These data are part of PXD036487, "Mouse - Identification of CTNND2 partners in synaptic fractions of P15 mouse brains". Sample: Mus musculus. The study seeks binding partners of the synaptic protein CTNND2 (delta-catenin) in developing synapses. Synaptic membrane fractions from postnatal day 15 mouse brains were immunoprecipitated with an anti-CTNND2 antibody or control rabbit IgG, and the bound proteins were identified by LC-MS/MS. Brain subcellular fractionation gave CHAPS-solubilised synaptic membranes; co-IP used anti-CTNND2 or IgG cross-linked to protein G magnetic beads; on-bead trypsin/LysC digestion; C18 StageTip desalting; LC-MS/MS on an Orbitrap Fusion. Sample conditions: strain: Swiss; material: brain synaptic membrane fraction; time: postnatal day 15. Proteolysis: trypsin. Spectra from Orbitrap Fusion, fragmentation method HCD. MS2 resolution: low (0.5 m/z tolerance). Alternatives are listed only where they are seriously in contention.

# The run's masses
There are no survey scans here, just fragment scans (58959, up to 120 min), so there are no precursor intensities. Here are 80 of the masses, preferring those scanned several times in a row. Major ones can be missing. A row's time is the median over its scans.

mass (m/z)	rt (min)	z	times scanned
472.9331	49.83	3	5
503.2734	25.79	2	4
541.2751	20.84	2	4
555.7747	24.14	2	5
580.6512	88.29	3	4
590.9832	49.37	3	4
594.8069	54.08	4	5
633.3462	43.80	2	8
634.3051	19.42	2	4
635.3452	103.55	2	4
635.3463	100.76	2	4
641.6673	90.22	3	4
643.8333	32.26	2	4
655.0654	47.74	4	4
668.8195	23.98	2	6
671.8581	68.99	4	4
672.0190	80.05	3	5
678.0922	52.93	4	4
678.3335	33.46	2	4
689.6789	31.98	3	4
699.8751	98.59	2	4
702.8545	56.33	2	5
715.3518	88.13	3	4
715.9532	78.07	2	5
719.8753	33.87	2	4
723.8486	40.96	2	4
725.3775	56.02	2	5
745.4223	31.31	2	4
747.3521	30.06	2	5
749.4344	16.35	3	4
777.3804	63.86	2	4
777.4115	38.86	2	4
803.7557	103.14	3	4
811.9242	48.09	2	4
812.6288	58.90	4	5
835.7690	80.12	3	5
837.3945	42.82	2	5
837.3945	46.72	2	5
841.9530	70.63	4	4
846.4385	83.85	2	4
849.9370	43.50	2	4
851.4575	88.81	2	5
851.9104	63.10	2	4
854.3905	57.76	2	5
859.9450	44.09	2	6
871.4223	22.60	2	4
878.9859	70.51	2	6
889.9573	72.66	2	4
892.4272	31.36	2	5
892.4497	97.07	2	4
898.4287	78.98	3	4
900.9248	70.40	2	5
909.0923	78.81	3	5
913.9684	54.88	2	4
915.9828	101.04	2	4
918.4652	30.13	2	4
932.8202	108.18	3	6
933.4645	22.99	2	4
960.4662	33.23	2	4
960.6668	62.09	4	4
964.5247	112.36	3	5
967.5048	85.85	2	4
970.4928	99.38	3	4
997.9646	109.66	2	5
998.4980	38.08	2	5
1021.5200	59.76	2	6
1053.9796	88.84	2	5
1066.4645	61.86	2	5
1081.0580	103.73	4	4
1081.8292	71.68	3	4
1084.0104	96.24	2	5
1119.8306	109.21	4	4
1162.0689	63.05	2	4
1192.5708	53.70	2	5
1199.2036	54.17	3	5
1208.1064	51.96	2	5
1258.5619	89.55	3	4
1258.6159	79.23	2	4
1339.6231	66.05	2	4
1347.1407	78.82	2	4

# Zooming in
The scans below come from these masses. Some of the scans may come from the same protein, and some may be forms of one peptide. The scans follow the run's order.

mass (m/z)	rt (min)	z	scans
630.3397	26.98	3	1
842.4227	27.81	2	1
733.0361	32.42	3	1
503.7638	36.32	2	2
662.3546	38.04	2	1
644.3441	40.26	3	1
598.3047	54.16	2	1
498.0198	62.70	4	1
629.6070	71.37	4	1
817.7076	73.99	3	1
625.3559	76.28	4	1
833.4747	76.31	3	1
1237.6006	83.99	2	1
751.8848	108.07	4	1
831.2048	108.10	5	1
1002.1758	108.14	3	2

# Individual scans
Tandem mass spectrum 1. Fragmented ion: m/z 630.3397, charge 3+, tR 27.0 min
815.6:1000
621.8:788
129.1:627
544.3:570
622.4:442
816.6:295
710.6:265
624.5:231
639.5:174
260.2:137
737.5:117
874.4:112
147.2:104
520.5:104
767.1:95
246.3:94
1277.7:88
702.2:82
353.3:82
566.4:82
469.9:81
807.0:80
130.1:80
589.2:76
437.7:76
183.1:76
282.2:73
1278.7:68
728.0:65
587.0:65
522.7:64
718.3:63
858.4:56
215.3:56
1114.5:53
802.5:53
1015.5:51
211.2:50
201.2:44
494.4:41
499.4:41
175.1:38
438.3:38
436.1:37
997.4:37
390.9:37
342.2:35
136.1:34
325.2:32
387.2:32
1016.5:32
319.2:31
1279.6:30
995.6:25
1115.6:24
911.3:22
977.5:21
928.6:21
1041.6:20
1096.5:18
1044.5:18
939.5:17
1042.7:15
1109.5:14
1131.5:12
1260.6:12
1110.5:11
Interpreted peaks: 147.2 y1 +K; 589.2 y5; 702.2 y6 +L; 858.4 y8 +GV; 995.6 y9 +H; 1109.5 y10 +N; 1277.7 y12 +PA; 639.5 y12++; 710.6 y14++ +AA; 767.1 y15++ +L; 815.6 y16++ +P; 544.3 y16+++; 260.2 b2 +MK; 129.1 y1-H2O; 387.2 y3-NH3; 977.5 y9-H2O; 624.5 precursor-H2O+++; 1110.5 y10 isotope; 1278.7 y12 isotope
Match: MKPLAAPANHGVLGQQEK (99%)

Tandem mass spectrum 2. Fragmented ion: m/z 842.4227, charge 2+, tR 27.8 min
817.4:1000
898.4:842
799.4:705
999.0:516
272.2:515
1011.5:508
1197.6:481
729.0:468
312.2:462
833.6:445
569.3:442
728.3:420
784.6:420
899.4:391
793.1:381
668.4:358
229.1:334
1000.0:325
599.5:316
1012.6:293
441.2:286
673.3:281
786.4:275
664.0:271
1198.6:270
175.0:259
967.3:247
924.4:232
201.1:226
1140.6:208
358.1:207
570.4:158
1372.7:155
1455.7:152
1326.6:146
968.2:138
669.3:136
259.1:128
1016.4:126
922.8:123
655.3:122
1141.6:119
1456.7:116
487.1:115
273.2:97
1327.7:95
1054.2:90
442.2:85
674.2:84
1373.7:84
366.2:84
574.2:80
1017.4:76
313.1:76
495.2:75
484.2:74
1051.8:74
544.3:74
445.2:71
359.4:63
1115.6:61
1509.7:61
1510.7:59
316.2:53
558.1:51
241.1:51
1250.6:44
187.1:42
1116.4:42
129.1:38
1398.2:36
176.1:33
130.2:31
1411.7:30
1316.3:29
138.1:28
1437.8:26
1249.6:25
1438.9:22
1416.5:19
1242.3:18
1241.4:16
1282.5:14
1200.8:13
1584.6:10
Interpreted peaks: 175.0 y1 +R; 312.2 y2 +H; 441.2 y3 +E; 569.3 y4 +K; 668.4 y5 +V; 799.4 y6 +M; 898.4 y7 +V; 1011.5 y8 +I; 1140.6 y9 +E; 1197.6 y10 +G; 599.5 y10++; 1326.6 y11 +E; 664.0 y11++; 1455.7 y12 +E; 728.3 y12++; 793.1 y13++ +E; 229.1 b2 +VE; 358.1 b3 +E; 487.1 b4 +E; 544.3 b5 +G; 673.3 b6 +E; 786.4 b7 +I; 1016.4 b9 +VM; 1115.6 b10 +V; 1372.7 b12 +KE; 1509.7 b13 +H; 1437.8 y12-H2O; 655.3 b6-H2O; 201.1 a2; 833.6 precursor-H2O++; 442.2 y3 isotope; 570.4 y4 isotope; 669.3 y5 isotope; 674.2 b6 isotope; 899.4 y7 isotope; 1012.6 y8 isotope; 1017.4 b9 isotope; 1116.4 b10 isotope; 1141.6 y9 isotope; 1198.6 y10 isotope; 1327.7 y11 isotope; 1373.7 b12 isotope; 1438.9 y12-H2O isotope; 1456.7 y12 isotope; 1510.7 b13 isotope
Match: VEEEGEIVMVKEHR (99%)

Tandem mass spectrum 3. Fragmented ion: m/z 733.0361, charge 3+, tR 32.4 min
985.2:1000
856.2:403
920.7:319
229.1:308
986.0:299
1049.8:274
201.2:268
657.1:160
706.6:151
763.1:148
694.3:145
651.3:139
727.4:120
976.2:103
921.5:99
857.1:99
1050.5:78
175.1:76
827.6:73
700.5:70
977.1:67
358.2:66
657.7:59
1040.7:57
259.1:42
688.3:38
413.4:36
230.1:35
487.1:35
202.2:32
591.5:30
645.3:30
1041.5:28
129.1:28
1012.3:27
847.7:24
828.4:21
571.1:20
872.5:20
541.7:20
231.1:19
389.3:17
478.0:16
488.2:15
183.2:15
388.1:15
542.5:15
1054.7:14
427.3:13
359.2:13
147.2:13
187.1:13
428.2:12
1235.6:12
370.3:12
Relative to scan 2, this peptide measures about 513.26 Da heavier. Shared peaks include scan 2's b2, b3, b4 and y1. Shifted by that mass, divided by the ion's charge: scan 2's y10++ to 856.2 (y14++ here), y11++ to 920.7 (y15++ here), y12++ to 985.2 (y16++ here), y13++ to 1049.8 (y17++ here).
Interpreted peaks: 175.1 y1 +R; 688.3 y5; 413.4 y6++ +H; 591.5 y9++ +VKE; 657.1 y10++ +M; 706.6 y11++ +V; 763.1 y12++ +I; 827.6 y13++ +E; 856.2 y14++ +G; 571.1 y14+++; 920.7 y15++ +E; 985.2 y16++ +E; 1049.8 y17++ +E; 229.1 b2 +VE; 358.2 b3 +E; 487.1 b4 +E; 1012.3 b17++; 976.2 y16-H2O++; 651.3 y16-H2O+++; 1040.7 y17-H2O++; 201.2 a2; 645.3 a6; 727.4 precursor-H2O+++; 359.2 b3 isotope; 488.2 b4 isotope
Match: VEEEGEIVMVKEHRELDR (99%)

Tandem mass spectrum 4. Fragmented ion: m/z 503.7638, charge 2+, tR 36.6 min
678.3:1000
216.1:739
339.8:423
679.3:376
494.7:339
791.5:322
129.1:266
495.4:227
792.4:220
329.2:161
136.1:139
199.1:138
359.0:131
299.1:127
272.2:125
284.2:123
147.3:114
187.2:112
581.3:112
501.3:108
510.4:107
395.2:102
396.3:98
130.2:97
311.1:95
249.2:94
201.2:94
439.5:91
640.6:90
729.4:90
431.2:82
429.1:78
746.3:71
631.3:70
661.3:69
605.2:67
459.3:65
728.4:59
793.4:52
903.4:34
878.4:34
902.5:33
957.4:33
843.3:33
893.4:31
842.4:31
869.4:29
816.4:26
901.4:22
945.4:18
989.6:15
Interpreted peaks: 147.3 y1 +K; 395.2 y3 +FT; 510.4 y4 +D; 581.3 y5 +A; 678.3 y6 +P; 339.8 y6++; 791.5 y7 +L; 216.1 b2 +SQ; 329.2 b3 +L; 129.1 y1-H2O; 661.3 y6-NH3; 901.4 y8-H2O; 902.5 y8-NH3; 199.1 b2-NH3; 311.1 b3-H2O; 842.4 b8-H2O; 843.3 b8-NH3; 494.7 precursor-H2O++; 679.3 y6 isotope
Match: SQLPADFTK (90%)

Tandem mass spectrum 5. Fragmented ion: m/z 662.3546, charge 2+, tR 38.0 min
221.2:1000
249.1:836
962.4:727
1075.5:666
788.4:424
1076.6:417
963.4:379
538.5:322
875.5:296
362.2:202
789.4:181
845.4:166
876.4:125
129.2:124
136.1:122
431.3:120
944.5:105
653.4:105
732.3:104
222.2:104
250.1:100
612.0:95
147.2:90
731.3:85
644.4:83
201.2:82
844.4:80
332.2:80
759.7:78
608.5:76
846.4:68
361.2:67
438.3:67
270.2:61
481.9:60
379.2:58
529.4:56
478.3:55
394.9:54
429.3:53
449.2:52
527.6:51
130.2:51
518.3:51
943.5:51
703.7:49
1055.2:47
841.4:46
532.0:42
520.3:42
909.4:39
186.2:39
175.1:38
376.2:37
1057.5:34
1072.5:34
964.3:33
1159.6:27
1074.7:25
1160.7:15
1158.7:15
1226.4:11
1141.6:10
Interpreted peaks: 147.2 y1 +K; 332.2 y3 +GK; 431.3 y4 +V; 788.4 y7 +PME; 394.9 y7++; 875.5 y8 +S; 438.3 y8++; 962.4 y9 +S; 481.9 y9++; 1075.5 y10 +L; 538.5 y10++; 612.0 y11++ +F; 249.1 b2 +TF; 362.2 b3 +L; 449.2 b4 +S; 129.2 y1-H2O; 944.5 y9-H2O; 1057.5 y10-H2O; 518.3 b5-H2O; 1159.6 b11-H2O; 221.2 a2; 653.4 precursor-H2O++; 789.4 y7 isotope; 876.4 y8 isotope; 963.4 y9 isotope; 1076.6 y10 isotope
Match: TFLSSPMEVGKK (99%)

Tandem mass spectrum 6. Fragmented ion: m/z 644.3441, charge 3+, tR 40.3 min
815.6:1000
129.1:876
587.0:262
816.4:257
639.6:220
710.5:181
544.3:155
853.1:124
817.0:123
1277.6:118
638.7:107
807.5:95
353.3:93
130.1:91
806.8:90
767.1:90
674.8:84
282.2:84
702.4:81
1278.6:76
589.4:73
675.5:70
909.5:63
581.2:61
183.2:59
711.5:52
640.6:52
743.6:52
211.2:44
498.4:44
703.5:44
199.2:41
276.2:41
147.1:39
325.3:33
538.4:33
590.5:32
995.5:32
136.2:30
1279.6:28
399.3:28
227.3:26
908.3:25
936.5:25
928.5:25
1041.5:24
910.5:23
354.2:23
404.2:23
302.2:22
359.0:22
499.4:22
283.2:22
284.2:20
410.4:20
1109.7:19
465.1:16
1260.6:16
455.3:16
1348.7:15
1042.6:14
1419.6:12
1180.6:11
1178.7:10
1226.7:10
Against scan 1, the neutral mass is about 42.01 Da heavier. Shared peaks include that scan's y9, y10, y12, y12++, y14++, y15++, y16++ and y16+++. Shifted by that mass: that scan's b2 to 302.2.
Interpreted peaks: 147.1 y1 +K; 276.2 y2 +E; 404.2 y3 +Q; 589.4 y5 +GQ; 702.4 y6 +L; 995.5 y9 +HGV; 498.4 y9++; 1109.7 y10 +N; 1180.6 y11 +A; 1277.6 y12 +P; 639.6 y12++; 1348.7 y13 +A; 674.8 y13++; 1419.6 y14 +A; 710.5 y14++; 767.1 y15++ +L; 815.6 y16++ +P; 544.3 y16+++; 587.0 y17+++ +K; 302.2 b2 +(+42.01)-MK; 399.3 b3 +P; 936.5 b9; 129.1 y1-H2O; 806.8 y16-H2O++ or y16-NH3++; 638.7 precursor-H2O+++; 590.5 y5 isotope; 703.5 y6 isotope; 1278.6 y12 isotope
Match: (+42.01)-MKPLAAPANHGVLGQQEK (98%)

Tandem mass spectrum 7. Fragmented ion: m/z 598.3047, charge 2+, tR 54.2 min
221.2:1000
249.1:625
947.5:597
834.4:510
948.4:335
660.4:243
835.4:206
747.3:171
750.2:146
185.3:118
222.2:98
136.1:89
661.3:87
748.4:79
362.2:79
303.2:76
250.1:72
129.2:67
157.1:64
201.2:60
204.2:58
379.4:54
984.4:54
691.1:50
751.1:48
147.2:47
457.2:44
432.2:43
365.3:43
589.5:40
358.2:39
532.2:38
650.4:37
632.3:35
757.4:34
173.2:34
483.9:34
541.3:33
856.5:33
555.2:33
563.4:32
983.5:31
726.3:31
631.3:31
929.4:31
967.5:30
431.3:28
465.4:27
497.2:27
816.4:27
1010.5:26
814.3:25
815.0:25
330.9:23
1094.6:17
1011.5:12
Against scan 5, this peptide measures about 128.10 Da lighter. The peaks in common include scan 5's b2, b3 and y1. Moved by the same mass, divided by the ion's charge: scan 5's y3 to 204.2 (y2 here), y4 to 303.2 (y3 here), y7 to 660.4 (y6 here), y7++ to 330.9 (y6++ here), y8 to 747.3 (y7 here).
Interpreted peaks: 147.2 y1 +K; 204.2 y2 +G; 303.2 y3 +V; 563.4 y5 +ME; 660.4 y6 +P; 330.9 y6++; 747.3 y7 +S; 834.4 y8 +S; 947.5 y9 +L; 1094.6 y10 +F; 249.1 b2 +TF; 362.2 b3 +L; 129.2 y1-H2O; 816.4 y8-H2O; 929.4 y9-H2O; 431.3 b4-H2O; 221.2 a2; 589.5 precursor-H2O++; 661.3 y6 isotope; 748.4 y7 isotope; 835.4 y8 isotope; 948.4 y9 isotope
Match: TFLSSPMEVGK (99%)

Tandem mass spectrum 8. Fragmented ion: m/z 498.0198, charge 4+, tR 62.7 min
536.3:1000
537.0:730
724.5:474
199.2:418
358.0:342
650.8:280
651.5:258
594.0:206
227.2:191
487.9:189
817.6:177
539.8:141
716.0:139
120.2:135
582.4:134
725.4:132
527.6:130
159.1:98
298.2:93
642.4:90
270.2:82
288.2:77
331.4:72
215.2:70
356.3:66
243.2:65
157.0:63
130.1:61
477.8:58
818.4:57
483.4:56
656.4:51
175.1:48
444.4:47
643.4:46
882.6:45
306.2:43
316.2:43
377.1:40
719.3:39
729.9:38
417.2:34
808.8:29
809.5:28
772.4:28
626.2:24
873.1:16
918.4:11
Interpreted peaks: 175.1 y1 +R; 444.4 y7++; 487.9 y8++ +S; 536.3 y9++ +P; 358.0 y9+++; 594.0 y10++ +D; 650.8 y11++ +N; 724.5 y12++ +F; 483.4 y12+++; 817.6 y13++ +W; 227.2 b2 +LL; 356.3 b3 +E; 918.4 b7; 157.0 y1-H2O; 199.2 a2; 527.6 y9-H2O++ or y9-NH3++; 120.2 imm F; 159.1 imm W
Match: LLEWFNDPSLRDKVTR (99%)

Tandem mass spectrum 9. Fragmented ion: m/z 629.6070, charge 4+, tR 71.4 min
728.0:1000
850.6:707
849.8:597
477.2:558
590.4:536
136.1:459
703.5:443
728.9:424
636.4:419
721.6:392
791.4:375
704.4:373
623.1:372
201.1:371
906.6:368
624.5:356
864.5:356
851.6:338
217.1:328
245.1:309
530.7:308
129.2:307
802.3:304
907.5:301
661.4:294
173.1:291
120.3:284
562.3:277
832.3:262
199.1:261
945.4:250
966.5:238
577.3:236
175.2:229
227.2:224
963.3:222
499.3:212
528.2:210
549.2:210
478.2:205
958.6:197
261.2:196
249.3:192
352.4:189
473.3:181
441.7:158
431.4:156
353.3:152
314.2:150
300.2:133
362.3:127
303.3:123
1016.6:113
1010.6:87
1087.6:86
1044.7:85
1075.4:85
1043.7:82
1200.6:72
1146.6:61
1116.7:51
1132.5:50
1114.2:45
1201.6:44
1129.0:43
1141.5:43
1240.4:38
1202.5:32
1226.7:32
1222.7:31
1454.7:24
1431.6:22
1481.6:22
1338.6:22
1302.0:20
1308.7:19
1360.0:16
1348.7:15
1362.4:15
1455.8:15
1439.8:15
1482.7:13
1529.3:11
Interpreted peaks: 477.2 y5; 590.4 y6 +L; 703.5 y7 +L; 352.4 y7++; 261.2 b2 +LM(+15.99); 362.3 b3 +T; 1044.7 b9; 623.1 b11++ +EA; 1454.7 b13 +PL; 728.0 b13++; 849.8 b15++ +PF; 963.3 b17++ +IL; 129.2 y1-H2O; 1043.7 y10-NH3; 1226.7 b11-H2O; 1010.6 b18-H2O++; 1016.6 a9; 120.3 imm F; 478.2 y5 isotope; 1455.8 b13 isotope
Match: LM(+15.99)TLTKPSREAPLPFILLGGSEK with an M+1 precursor (98%)

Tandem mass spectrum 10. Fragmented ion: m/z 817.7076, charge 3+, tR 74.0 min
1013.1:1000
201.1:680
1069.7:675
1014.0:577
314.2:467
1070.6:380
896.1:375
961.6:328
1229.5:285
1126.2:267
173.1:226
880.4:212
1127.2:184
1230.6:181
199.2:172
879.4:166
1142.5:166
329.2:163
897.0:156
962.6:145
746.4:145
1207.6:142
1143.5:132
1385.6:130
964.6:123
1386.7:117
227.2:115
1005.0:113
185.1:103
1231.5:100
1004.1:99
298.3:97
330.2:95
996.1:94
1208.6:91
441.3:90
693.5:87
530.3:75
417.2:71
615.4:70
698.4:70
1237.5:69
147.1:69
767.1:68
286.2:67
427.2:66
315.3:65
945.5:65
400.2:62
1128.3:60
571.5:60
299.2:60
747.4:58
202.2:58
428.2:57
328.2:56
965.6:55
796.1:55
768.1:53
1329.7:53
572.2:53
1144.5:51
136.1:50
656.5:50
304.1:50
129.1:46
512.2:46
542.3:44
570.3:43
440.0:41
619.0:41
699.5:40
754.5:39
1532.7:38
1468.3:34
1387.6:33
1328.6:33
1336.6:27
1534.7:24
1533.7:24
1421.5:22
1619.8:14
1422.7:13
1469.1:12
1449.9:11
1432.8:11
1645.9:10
Interpreted peaks: 147.1 y1 +K; 441.3 y3 +YM; 570.3 y4 +E; 698.4 y5 +K; 1142.5 y9; 1229.5 y10 +S; 615.4 y10++; 1328.6 y11 +V; 1385.6 y12 +G; 693.5 y12++; 1532.7 y13 +F; 767.1 y13++; 1619.8 y14 +S; 896.1 y16++ +GN; 961.6 y17++ +M; 1013.1 y18++ +C; 1069.7 y19++ +L; 1126.2 y20++ +I; 201.1 b2 +AE; 314.2 b3 +I; 427.2 b4 +L; 530.3 b5 +C; 754.5 b15++; 129.1 y1-H2O; 1004.1 y18-H2O++; 512.2 b5-H2O; 173.1 a2; 286.2 a3; 136.1 imm Y; 699.5 y5 isotope; 1143.5 y9 isotope; 1230.6 y10 isotope; 1386.7 y12 isotope; 1533.7 y13 isotope
Match: AEILCMGNSFGVSPTMDKEYMK (99%)

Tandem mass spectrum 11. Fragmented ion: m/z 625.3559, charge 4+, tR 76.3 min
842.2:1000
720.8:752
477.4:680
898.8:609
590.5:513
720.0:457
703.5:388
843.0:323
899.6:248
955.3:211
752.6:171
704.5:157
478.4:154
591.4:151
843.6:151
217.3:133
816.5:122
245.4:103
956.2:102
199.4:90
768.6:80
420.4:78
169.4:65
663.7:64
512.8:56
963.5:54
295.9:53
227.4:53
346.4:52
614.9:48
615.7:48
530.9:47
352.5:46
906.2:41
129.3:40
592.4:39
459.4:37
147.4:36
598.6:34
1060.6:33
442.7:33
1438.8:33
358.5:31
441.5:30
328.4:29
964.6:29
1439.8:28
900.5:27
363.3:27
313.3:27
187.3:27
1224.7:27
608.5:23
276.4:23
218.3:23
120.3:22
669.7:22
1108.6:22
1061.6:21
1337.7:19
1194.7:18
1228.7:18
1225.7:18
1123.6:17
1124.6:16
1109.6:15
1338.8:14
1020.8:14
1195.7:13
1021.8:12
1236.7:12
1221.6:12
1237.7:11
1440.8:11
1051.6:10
Interpreted peaks: 147.4 y1 +K; 276.4 y2 +E; 363.3 y3 +S; 420.4 y4 +G; 477.4 y5 +G; 590.5 y6 +L; 295.9 y6++; 703.5 y7 +L; 352.5 y7++; 816.5 y8 +I; 963.5 y9 +F; 1060.6 y10 +P; 530.9 y10++; 906.2 y17++; 752.6 y21+++; 245.4 b2 +LM; 614.9 b11++; 663.7 b12++ +P; 1438.8 b13 +L; 720.0 b13++; 842.2 b15++ +PF; 898.8 b16++ +I; 955.3 b17++ +L; 129.3 y1-H2O; 328.4 b3-H2O; 441.5 b4-H2O; 217.3 a2; 768.6 b14++ or b7-NH3; 120.3 imm F; 478.4 y5 isotope; 591.4 y6 isotope; 704.5 y7 isotope; 964.6 y9 isotope; 1061.6 y10 isotope; 1439.8 b13 isotope
Match: LMTLTKPSREAPLPFILLGGSEK (99%)

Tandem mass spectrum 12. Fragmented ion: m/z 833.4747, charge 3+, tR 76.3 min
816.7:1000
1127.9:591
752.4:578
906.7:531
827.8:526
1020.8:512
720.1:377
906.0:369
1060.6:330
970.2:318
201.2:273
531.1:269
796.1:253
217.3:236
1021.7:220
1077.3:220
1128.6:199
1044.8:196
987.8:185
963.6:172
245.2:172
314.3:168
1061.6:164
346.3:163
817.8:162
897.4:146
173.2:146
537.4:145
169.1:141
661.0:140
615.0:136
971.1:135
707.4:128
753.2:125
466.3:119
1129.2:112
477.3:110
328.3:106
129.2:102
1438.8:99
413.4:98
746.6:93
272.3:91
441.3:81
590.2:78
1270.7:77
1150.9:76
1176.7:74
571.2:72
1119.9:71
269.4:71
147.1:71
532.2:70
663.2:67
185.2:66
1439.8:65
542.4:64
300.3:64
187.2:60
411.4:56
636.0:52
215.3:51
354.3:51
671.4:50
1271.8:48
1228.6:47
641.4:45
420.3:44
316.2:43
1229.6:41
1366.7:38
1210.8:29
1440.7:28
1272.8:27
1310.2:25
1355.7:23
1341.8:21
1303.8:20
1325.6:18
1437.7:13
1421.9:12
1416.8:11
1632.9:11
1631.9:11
The same neutral mass as scan 11, in a different charge state and at about the same time. Shared peaks include that scan's y5, y6, y8, y9, y10, y10++, y17++ and y21+++.
Interpreted peaks: 147.1 y1 +K; 420.3 y4 +GSE; 477.3 y5 +G; 590.2 y6 +L; 816.7 y8 +IL; 963.6 y9 +F; 1060.6 y10 +P; 531.1 y10++; 1270.7 y12 +PL; 636.0 y12++; 1341.8 y13 +A; 906.0 y17++; 970.2 y18++ +K; 1020.8 y19++ +T; 1077.3 y20++ +L; 1127.9 y21++ +T; 752.4 y21+++; 796.1 y22+++ +M; 245.2 b2 +LM; 346.3 b3 +T; 1228.6 b11; 615.0 b11++; 1438.8 b13 +PL; 720.1 b13++; 1176.7 b22++; 129.2 y1-H2O; 328.3 b3-H2O; 441.3 b4-H2O; 542.4 b5-H2O; 827.8 precursor-H2O+++; 817.8 y8 isotope; 1061.6 y10 isotope; 1229.6 b11 isotope; 1271.8 y12 isotope; 1439.8 b13 isotope
Match: LMTLTKPSREAPLPFILLGGSEK (99%)

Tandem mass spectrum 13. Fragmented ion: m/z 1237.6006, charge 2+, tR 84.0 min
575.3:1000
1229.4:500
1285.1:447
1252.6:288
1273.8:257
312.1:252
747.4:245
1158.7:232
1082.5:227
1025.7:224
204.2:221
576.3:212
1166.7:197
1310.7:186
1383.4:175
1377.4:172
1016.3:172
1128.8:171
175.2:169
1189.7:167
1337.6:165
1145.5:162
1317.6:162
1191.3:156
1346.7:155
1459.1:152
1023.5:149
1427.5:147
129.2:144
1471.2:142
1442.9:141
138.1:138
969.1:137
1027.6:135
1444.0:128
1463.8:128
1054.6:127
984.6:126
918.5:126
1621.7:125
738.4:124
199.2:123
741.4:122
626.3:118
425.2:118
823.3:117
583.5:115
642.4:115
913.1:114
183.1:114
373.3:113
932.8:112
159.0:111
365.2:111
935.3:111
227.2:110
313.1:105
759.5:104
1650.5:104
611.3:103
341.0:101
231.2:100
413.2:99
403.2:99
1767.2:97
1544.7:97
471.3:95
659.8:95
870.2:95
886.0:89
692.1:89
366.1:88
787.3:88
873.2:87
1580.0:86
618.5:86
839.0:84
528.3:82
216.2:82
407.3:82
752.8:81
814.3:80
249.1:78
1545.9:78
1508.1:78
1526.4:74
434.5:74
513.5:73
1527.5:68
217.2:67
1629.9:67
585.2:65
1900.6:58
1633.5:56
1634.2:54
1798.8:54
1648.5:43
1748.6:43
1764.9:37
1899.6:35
Interpreted peaks: 175.2 y1 +R; 575.3 y5; 747.4 y7 +GD; 1023.5 y9 +FE; 1252.6 y11 +ND; 1650.5 y14 +NHF; 1764.9 y15 +N; 199.2 b2 +VV; 312.1 b3 +L; 425.2 b4 +L; 611.3 b5 +W; 583.5 a5; 407.3 y3 or b4-H2O; 1025.7 y17++ or b18-H2O++; 159.0 imm W; 576.3 y5 isotope
Match: VVLLWVNNHFNDFEGDPAMTR (99%)

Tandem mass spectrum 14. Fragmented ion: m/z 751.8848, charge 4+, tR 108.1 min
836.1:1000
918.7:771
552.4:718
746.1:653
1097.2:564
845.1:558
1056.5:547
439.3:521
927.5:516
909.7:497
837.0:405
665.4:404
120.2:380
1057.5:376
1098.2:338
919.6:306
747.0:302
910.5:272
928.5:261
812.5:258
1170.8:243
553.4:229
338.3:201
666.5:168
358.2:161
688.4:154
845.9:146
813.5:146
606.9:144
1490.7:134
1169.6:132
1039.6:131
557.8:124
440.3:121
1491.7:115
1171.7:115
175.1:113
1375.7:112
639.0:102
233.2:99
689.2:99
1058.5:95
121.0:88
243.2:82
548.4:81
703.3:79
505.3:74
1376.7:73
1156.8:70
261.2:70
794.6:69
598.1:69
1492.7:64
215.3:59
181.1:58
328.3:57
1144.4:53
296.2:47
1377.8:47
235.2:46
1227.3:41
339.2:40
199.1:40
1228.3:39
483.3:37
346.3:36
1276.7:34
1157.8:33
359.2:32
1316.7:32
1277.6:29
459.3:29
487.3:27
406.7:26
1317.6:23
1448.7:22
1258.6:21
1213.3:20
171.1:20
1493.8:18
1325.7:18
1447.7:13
Interpreted peaks: 175.1 y1 +R; 338.3 y2 +Y; 439.3 y3 +T; 552.4 y4 +L; 665.4 y5 +L; 812.5 y6 +F; 927.5 y7 +D; 1056.5 y8 +E; 1169.6 y9 +I; 1316.7 y10 +F; 215.3 b2 +LT; 346.3 b3 +M; 483.3 b4 +H; 1276.7 b11; 639.0 b11++; 1375.7 b12 +V; 688.4 b12++; 1490.7 b13 +D; 746.1 b13++; 845.1 b15++ +PT; 918.7 b16++ +F; 1097.2 b19++ +IED; 1170.8 b20++ +F; 1227.3 b21++ +L; 328.3 b3-H2O; 1258.6 b11-H2O; 836.1 b15-H2O++; 909.7 b16-H2O++; 1039.6 b18++ or y8-NH3; 120.2 imm F; 440.3 y3 isotope; 553.4 y4 isotope; 666.5 y5 isotope; 813.5 y6 isotope; 928.5 y7 isotope; 1057.5 y8 isotope; 1277.6 b11 isotope; 1317.6 y10 isotope; 1376.7 b12 isotope; 1491.7 b13 isotope
Match: LTMHLVEEHSVVDPTFIEDFLLTYR (99%)

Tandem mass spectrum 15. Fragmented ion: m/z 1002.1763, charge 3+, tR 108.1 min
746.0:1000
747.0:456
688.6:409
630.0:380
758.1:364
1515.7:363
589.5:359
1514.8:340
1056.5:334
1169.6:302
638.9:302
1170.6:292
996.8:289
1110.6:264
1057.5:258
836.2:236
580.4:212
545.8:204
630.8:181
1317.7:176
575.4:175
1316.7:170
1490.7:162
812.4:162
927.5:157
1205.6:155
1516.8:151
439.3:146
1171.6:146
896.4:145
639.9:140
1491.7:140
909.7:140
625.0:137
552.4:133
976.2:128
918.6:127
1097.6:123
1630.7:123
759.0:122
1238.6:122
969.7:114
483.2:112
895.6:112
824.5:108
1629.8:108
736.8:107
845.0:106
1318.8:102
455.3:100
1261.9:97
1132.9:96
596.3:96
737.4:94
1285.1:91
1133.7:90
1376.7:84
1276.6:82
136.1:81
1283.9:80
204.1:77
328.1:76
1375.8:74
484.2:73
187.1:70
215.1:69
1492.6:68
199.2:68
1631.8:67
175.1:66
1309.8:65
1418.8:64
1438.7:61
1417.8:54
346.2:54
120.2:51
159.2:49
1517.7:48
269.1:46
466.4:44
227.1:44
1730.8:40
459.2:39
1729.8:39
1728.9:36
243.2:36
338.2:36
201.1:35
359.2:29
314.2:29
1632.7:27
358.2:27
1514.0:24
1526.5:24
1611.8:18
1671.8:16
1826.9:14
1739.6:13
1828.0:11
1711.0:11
The same neutral mass as scan 14, in a different charge state and at about the same time. The peaks in common include that scan's y2, y3, y4, y6, y7, y8, y9 and y10.
Interpreted peaks: 175.1 y1 +R; 338.2 y2 +Y; 439.3 y3 +T; 552.4 y4 +L; 812.4 y6 +FL; 927.5 y7 +D; 1056.5 y8 +E; 1169.6 y9 +I; 1316.7 y10 +F; 1417.8 y11 +T; 1514.8 y12 +P; 758.1 y12++; 1629.8 y13 +D; 1728.9 y14 +V; 1828.0 y15 +V; 1261.9 y21++; 215.1 b2 +LT; 346.2 b3 +M; 483.2 b4 +H; 596.3 b5 +L; 824.5 b7 +VE; 545.8 b9++ +EH; 589.5 b10++ +S; 1276.6 b11 +V; 638.9 b11++; 1375.8 b12 +V; 688.6 b12++; 1490.7 b13 +D; 746.0 b13++; 845.0 b15++ +PT; 918.6 b16++ +F; 1283.9 b22++; 1611.8 y13-H2O; 328.1 b3-H2O; 630.0 b11-H2O++; 736.8 b13-H2O++; 909.7 b16-H2O++; 187.1 a2; 455.3 a4; 120.2 imm F; 136.1 imm Y; 1057.5 y8 isotope; 1317.7 y10 isotope; 1491.7 b13 isotope; 1515.7 y12 isotope; 1630.7 y13 isotope; 1729.8 y14 isotope
Match: LTMHLVEEHSVVDPTFIEDFLLTYR (99%)

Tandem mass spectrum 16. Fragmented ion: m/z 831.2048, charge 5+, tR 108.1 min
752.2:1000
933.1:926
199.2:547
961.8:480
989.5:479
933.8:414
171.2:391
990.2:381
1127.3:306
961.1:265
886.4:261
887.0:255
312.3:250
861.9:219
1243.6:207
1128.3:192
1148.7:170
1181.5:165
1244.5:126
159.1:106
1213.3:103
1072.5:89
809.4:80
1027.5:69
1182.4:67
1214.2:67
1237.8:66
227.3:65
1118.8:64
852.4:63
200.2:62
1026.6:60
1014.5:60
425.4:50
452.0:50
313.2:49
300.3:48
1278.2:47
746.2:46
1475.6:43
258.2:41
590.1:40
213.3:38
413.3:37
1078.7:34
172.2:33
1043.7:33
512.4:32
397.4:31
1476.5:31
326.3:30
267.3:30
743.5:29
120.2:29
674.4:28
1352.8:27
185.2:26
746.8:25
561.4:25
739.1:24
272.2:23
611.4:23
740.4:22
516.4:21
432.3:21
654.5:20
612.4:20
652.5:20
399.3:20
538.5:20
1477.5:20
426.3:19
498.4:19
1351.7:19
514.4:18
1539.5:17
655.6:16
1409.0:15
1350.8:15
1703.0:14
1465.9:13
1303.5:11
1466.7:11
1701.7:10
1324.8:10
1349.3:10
Against scan 13, this peptide measures about 1677.80 Da heavier. The peaks in common include scan 13's b2, b3, b4 and b5.
Interpreted peaks: 432.3 y3 +REK; 561.4 y4 +E; 674.4 y5 +L; 452.0 y7++ +NN; 516.4 y8++ +E; 590.1 y9++ +F; 654.5 y10++ +E; 1078.7 y17++; 1127.3 y18++ +P; 1213.3 y20++ +GD; 809.4 y20+++; 1072.5 y26+++; 1148.7 y28+++ +NN; 1181.5 y29+++ +V; 1243.6 y30+++ +W; 199.2 b2 +VV; 312.3 b3 +L; 425.4 b4 +L; 611.4 b5 +W; 258.2 y2-H2O; 1014.5 y8-NH3; 990.2 b17-H2O++; 171.2 a2; 120.2 imm F; 159.1 imm W; 426.3 b4 isotope
Match: VVLLWVNNHFNDFEGDPAMTRFLEEFENNLEREK (99%)

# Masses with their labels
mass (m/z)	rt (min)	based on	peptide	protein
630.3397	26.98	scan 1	MKPLAAPANHGVLGQQEK	Rapgef2
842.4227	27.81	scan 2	VEEEGEIVMVKEHR	Rapgef2
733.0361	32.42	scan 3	VEEEGEIVMVKEHRELDR	Rapgef2
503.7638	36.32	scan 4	SQLPADFTK	-
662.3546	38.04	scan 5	TFLSSPMEVGKK	Rapgef2
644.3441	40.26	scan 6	(+42.01)-MKPLAAPANHGVLGQQEK	Rapgef2
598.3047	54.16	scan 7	TFLSSPMEVGK	Rapgef2
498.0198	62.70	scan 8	LLEWFNDPSLRDKVTR	Rapgef2
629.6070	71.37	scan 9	LM(+15.99)TLTKPSREAPLPFILLGGSEK with an M+1 precursor	Rapgef2
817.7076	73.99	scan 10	AEILCMGNSFGVSPTMDKEYMK	Rapgef2
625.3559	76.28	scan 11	LMTLTKPSREAPLPFILLGGSEK	Rapgef2
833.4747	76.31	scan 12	LMTLTKPSREAPLPFILLGGSEK	Rapgef2
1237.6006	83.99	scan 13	VVLLWVNNHFNDFEGDPAMTR	Rapgef2
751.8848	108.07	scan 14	LTMHLVEEHSVVDPTFIEDFLLTYR	Rapgef2
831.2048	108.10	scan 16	VVLLWVNNHFNDFEGDPAMTRFLEEFENNLEREK	Rapgef2
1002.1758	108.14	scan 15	LTMHLVEEHSVVDPTFIEDFLLTYR	Rapgef2

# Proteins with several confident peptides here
- Scans 1, 2, 3, 5, 6, 7, 8, 9, 10, 11, 12, 13, 14, 15 and 16: 11 peptides of Rap guanine nucleotide exchange factor 2 (Rapgef2, Q8CHG7). These scans cover residues 1-18, 190-211, 245-262, 279-365 and 385-407 of its 1496 residues.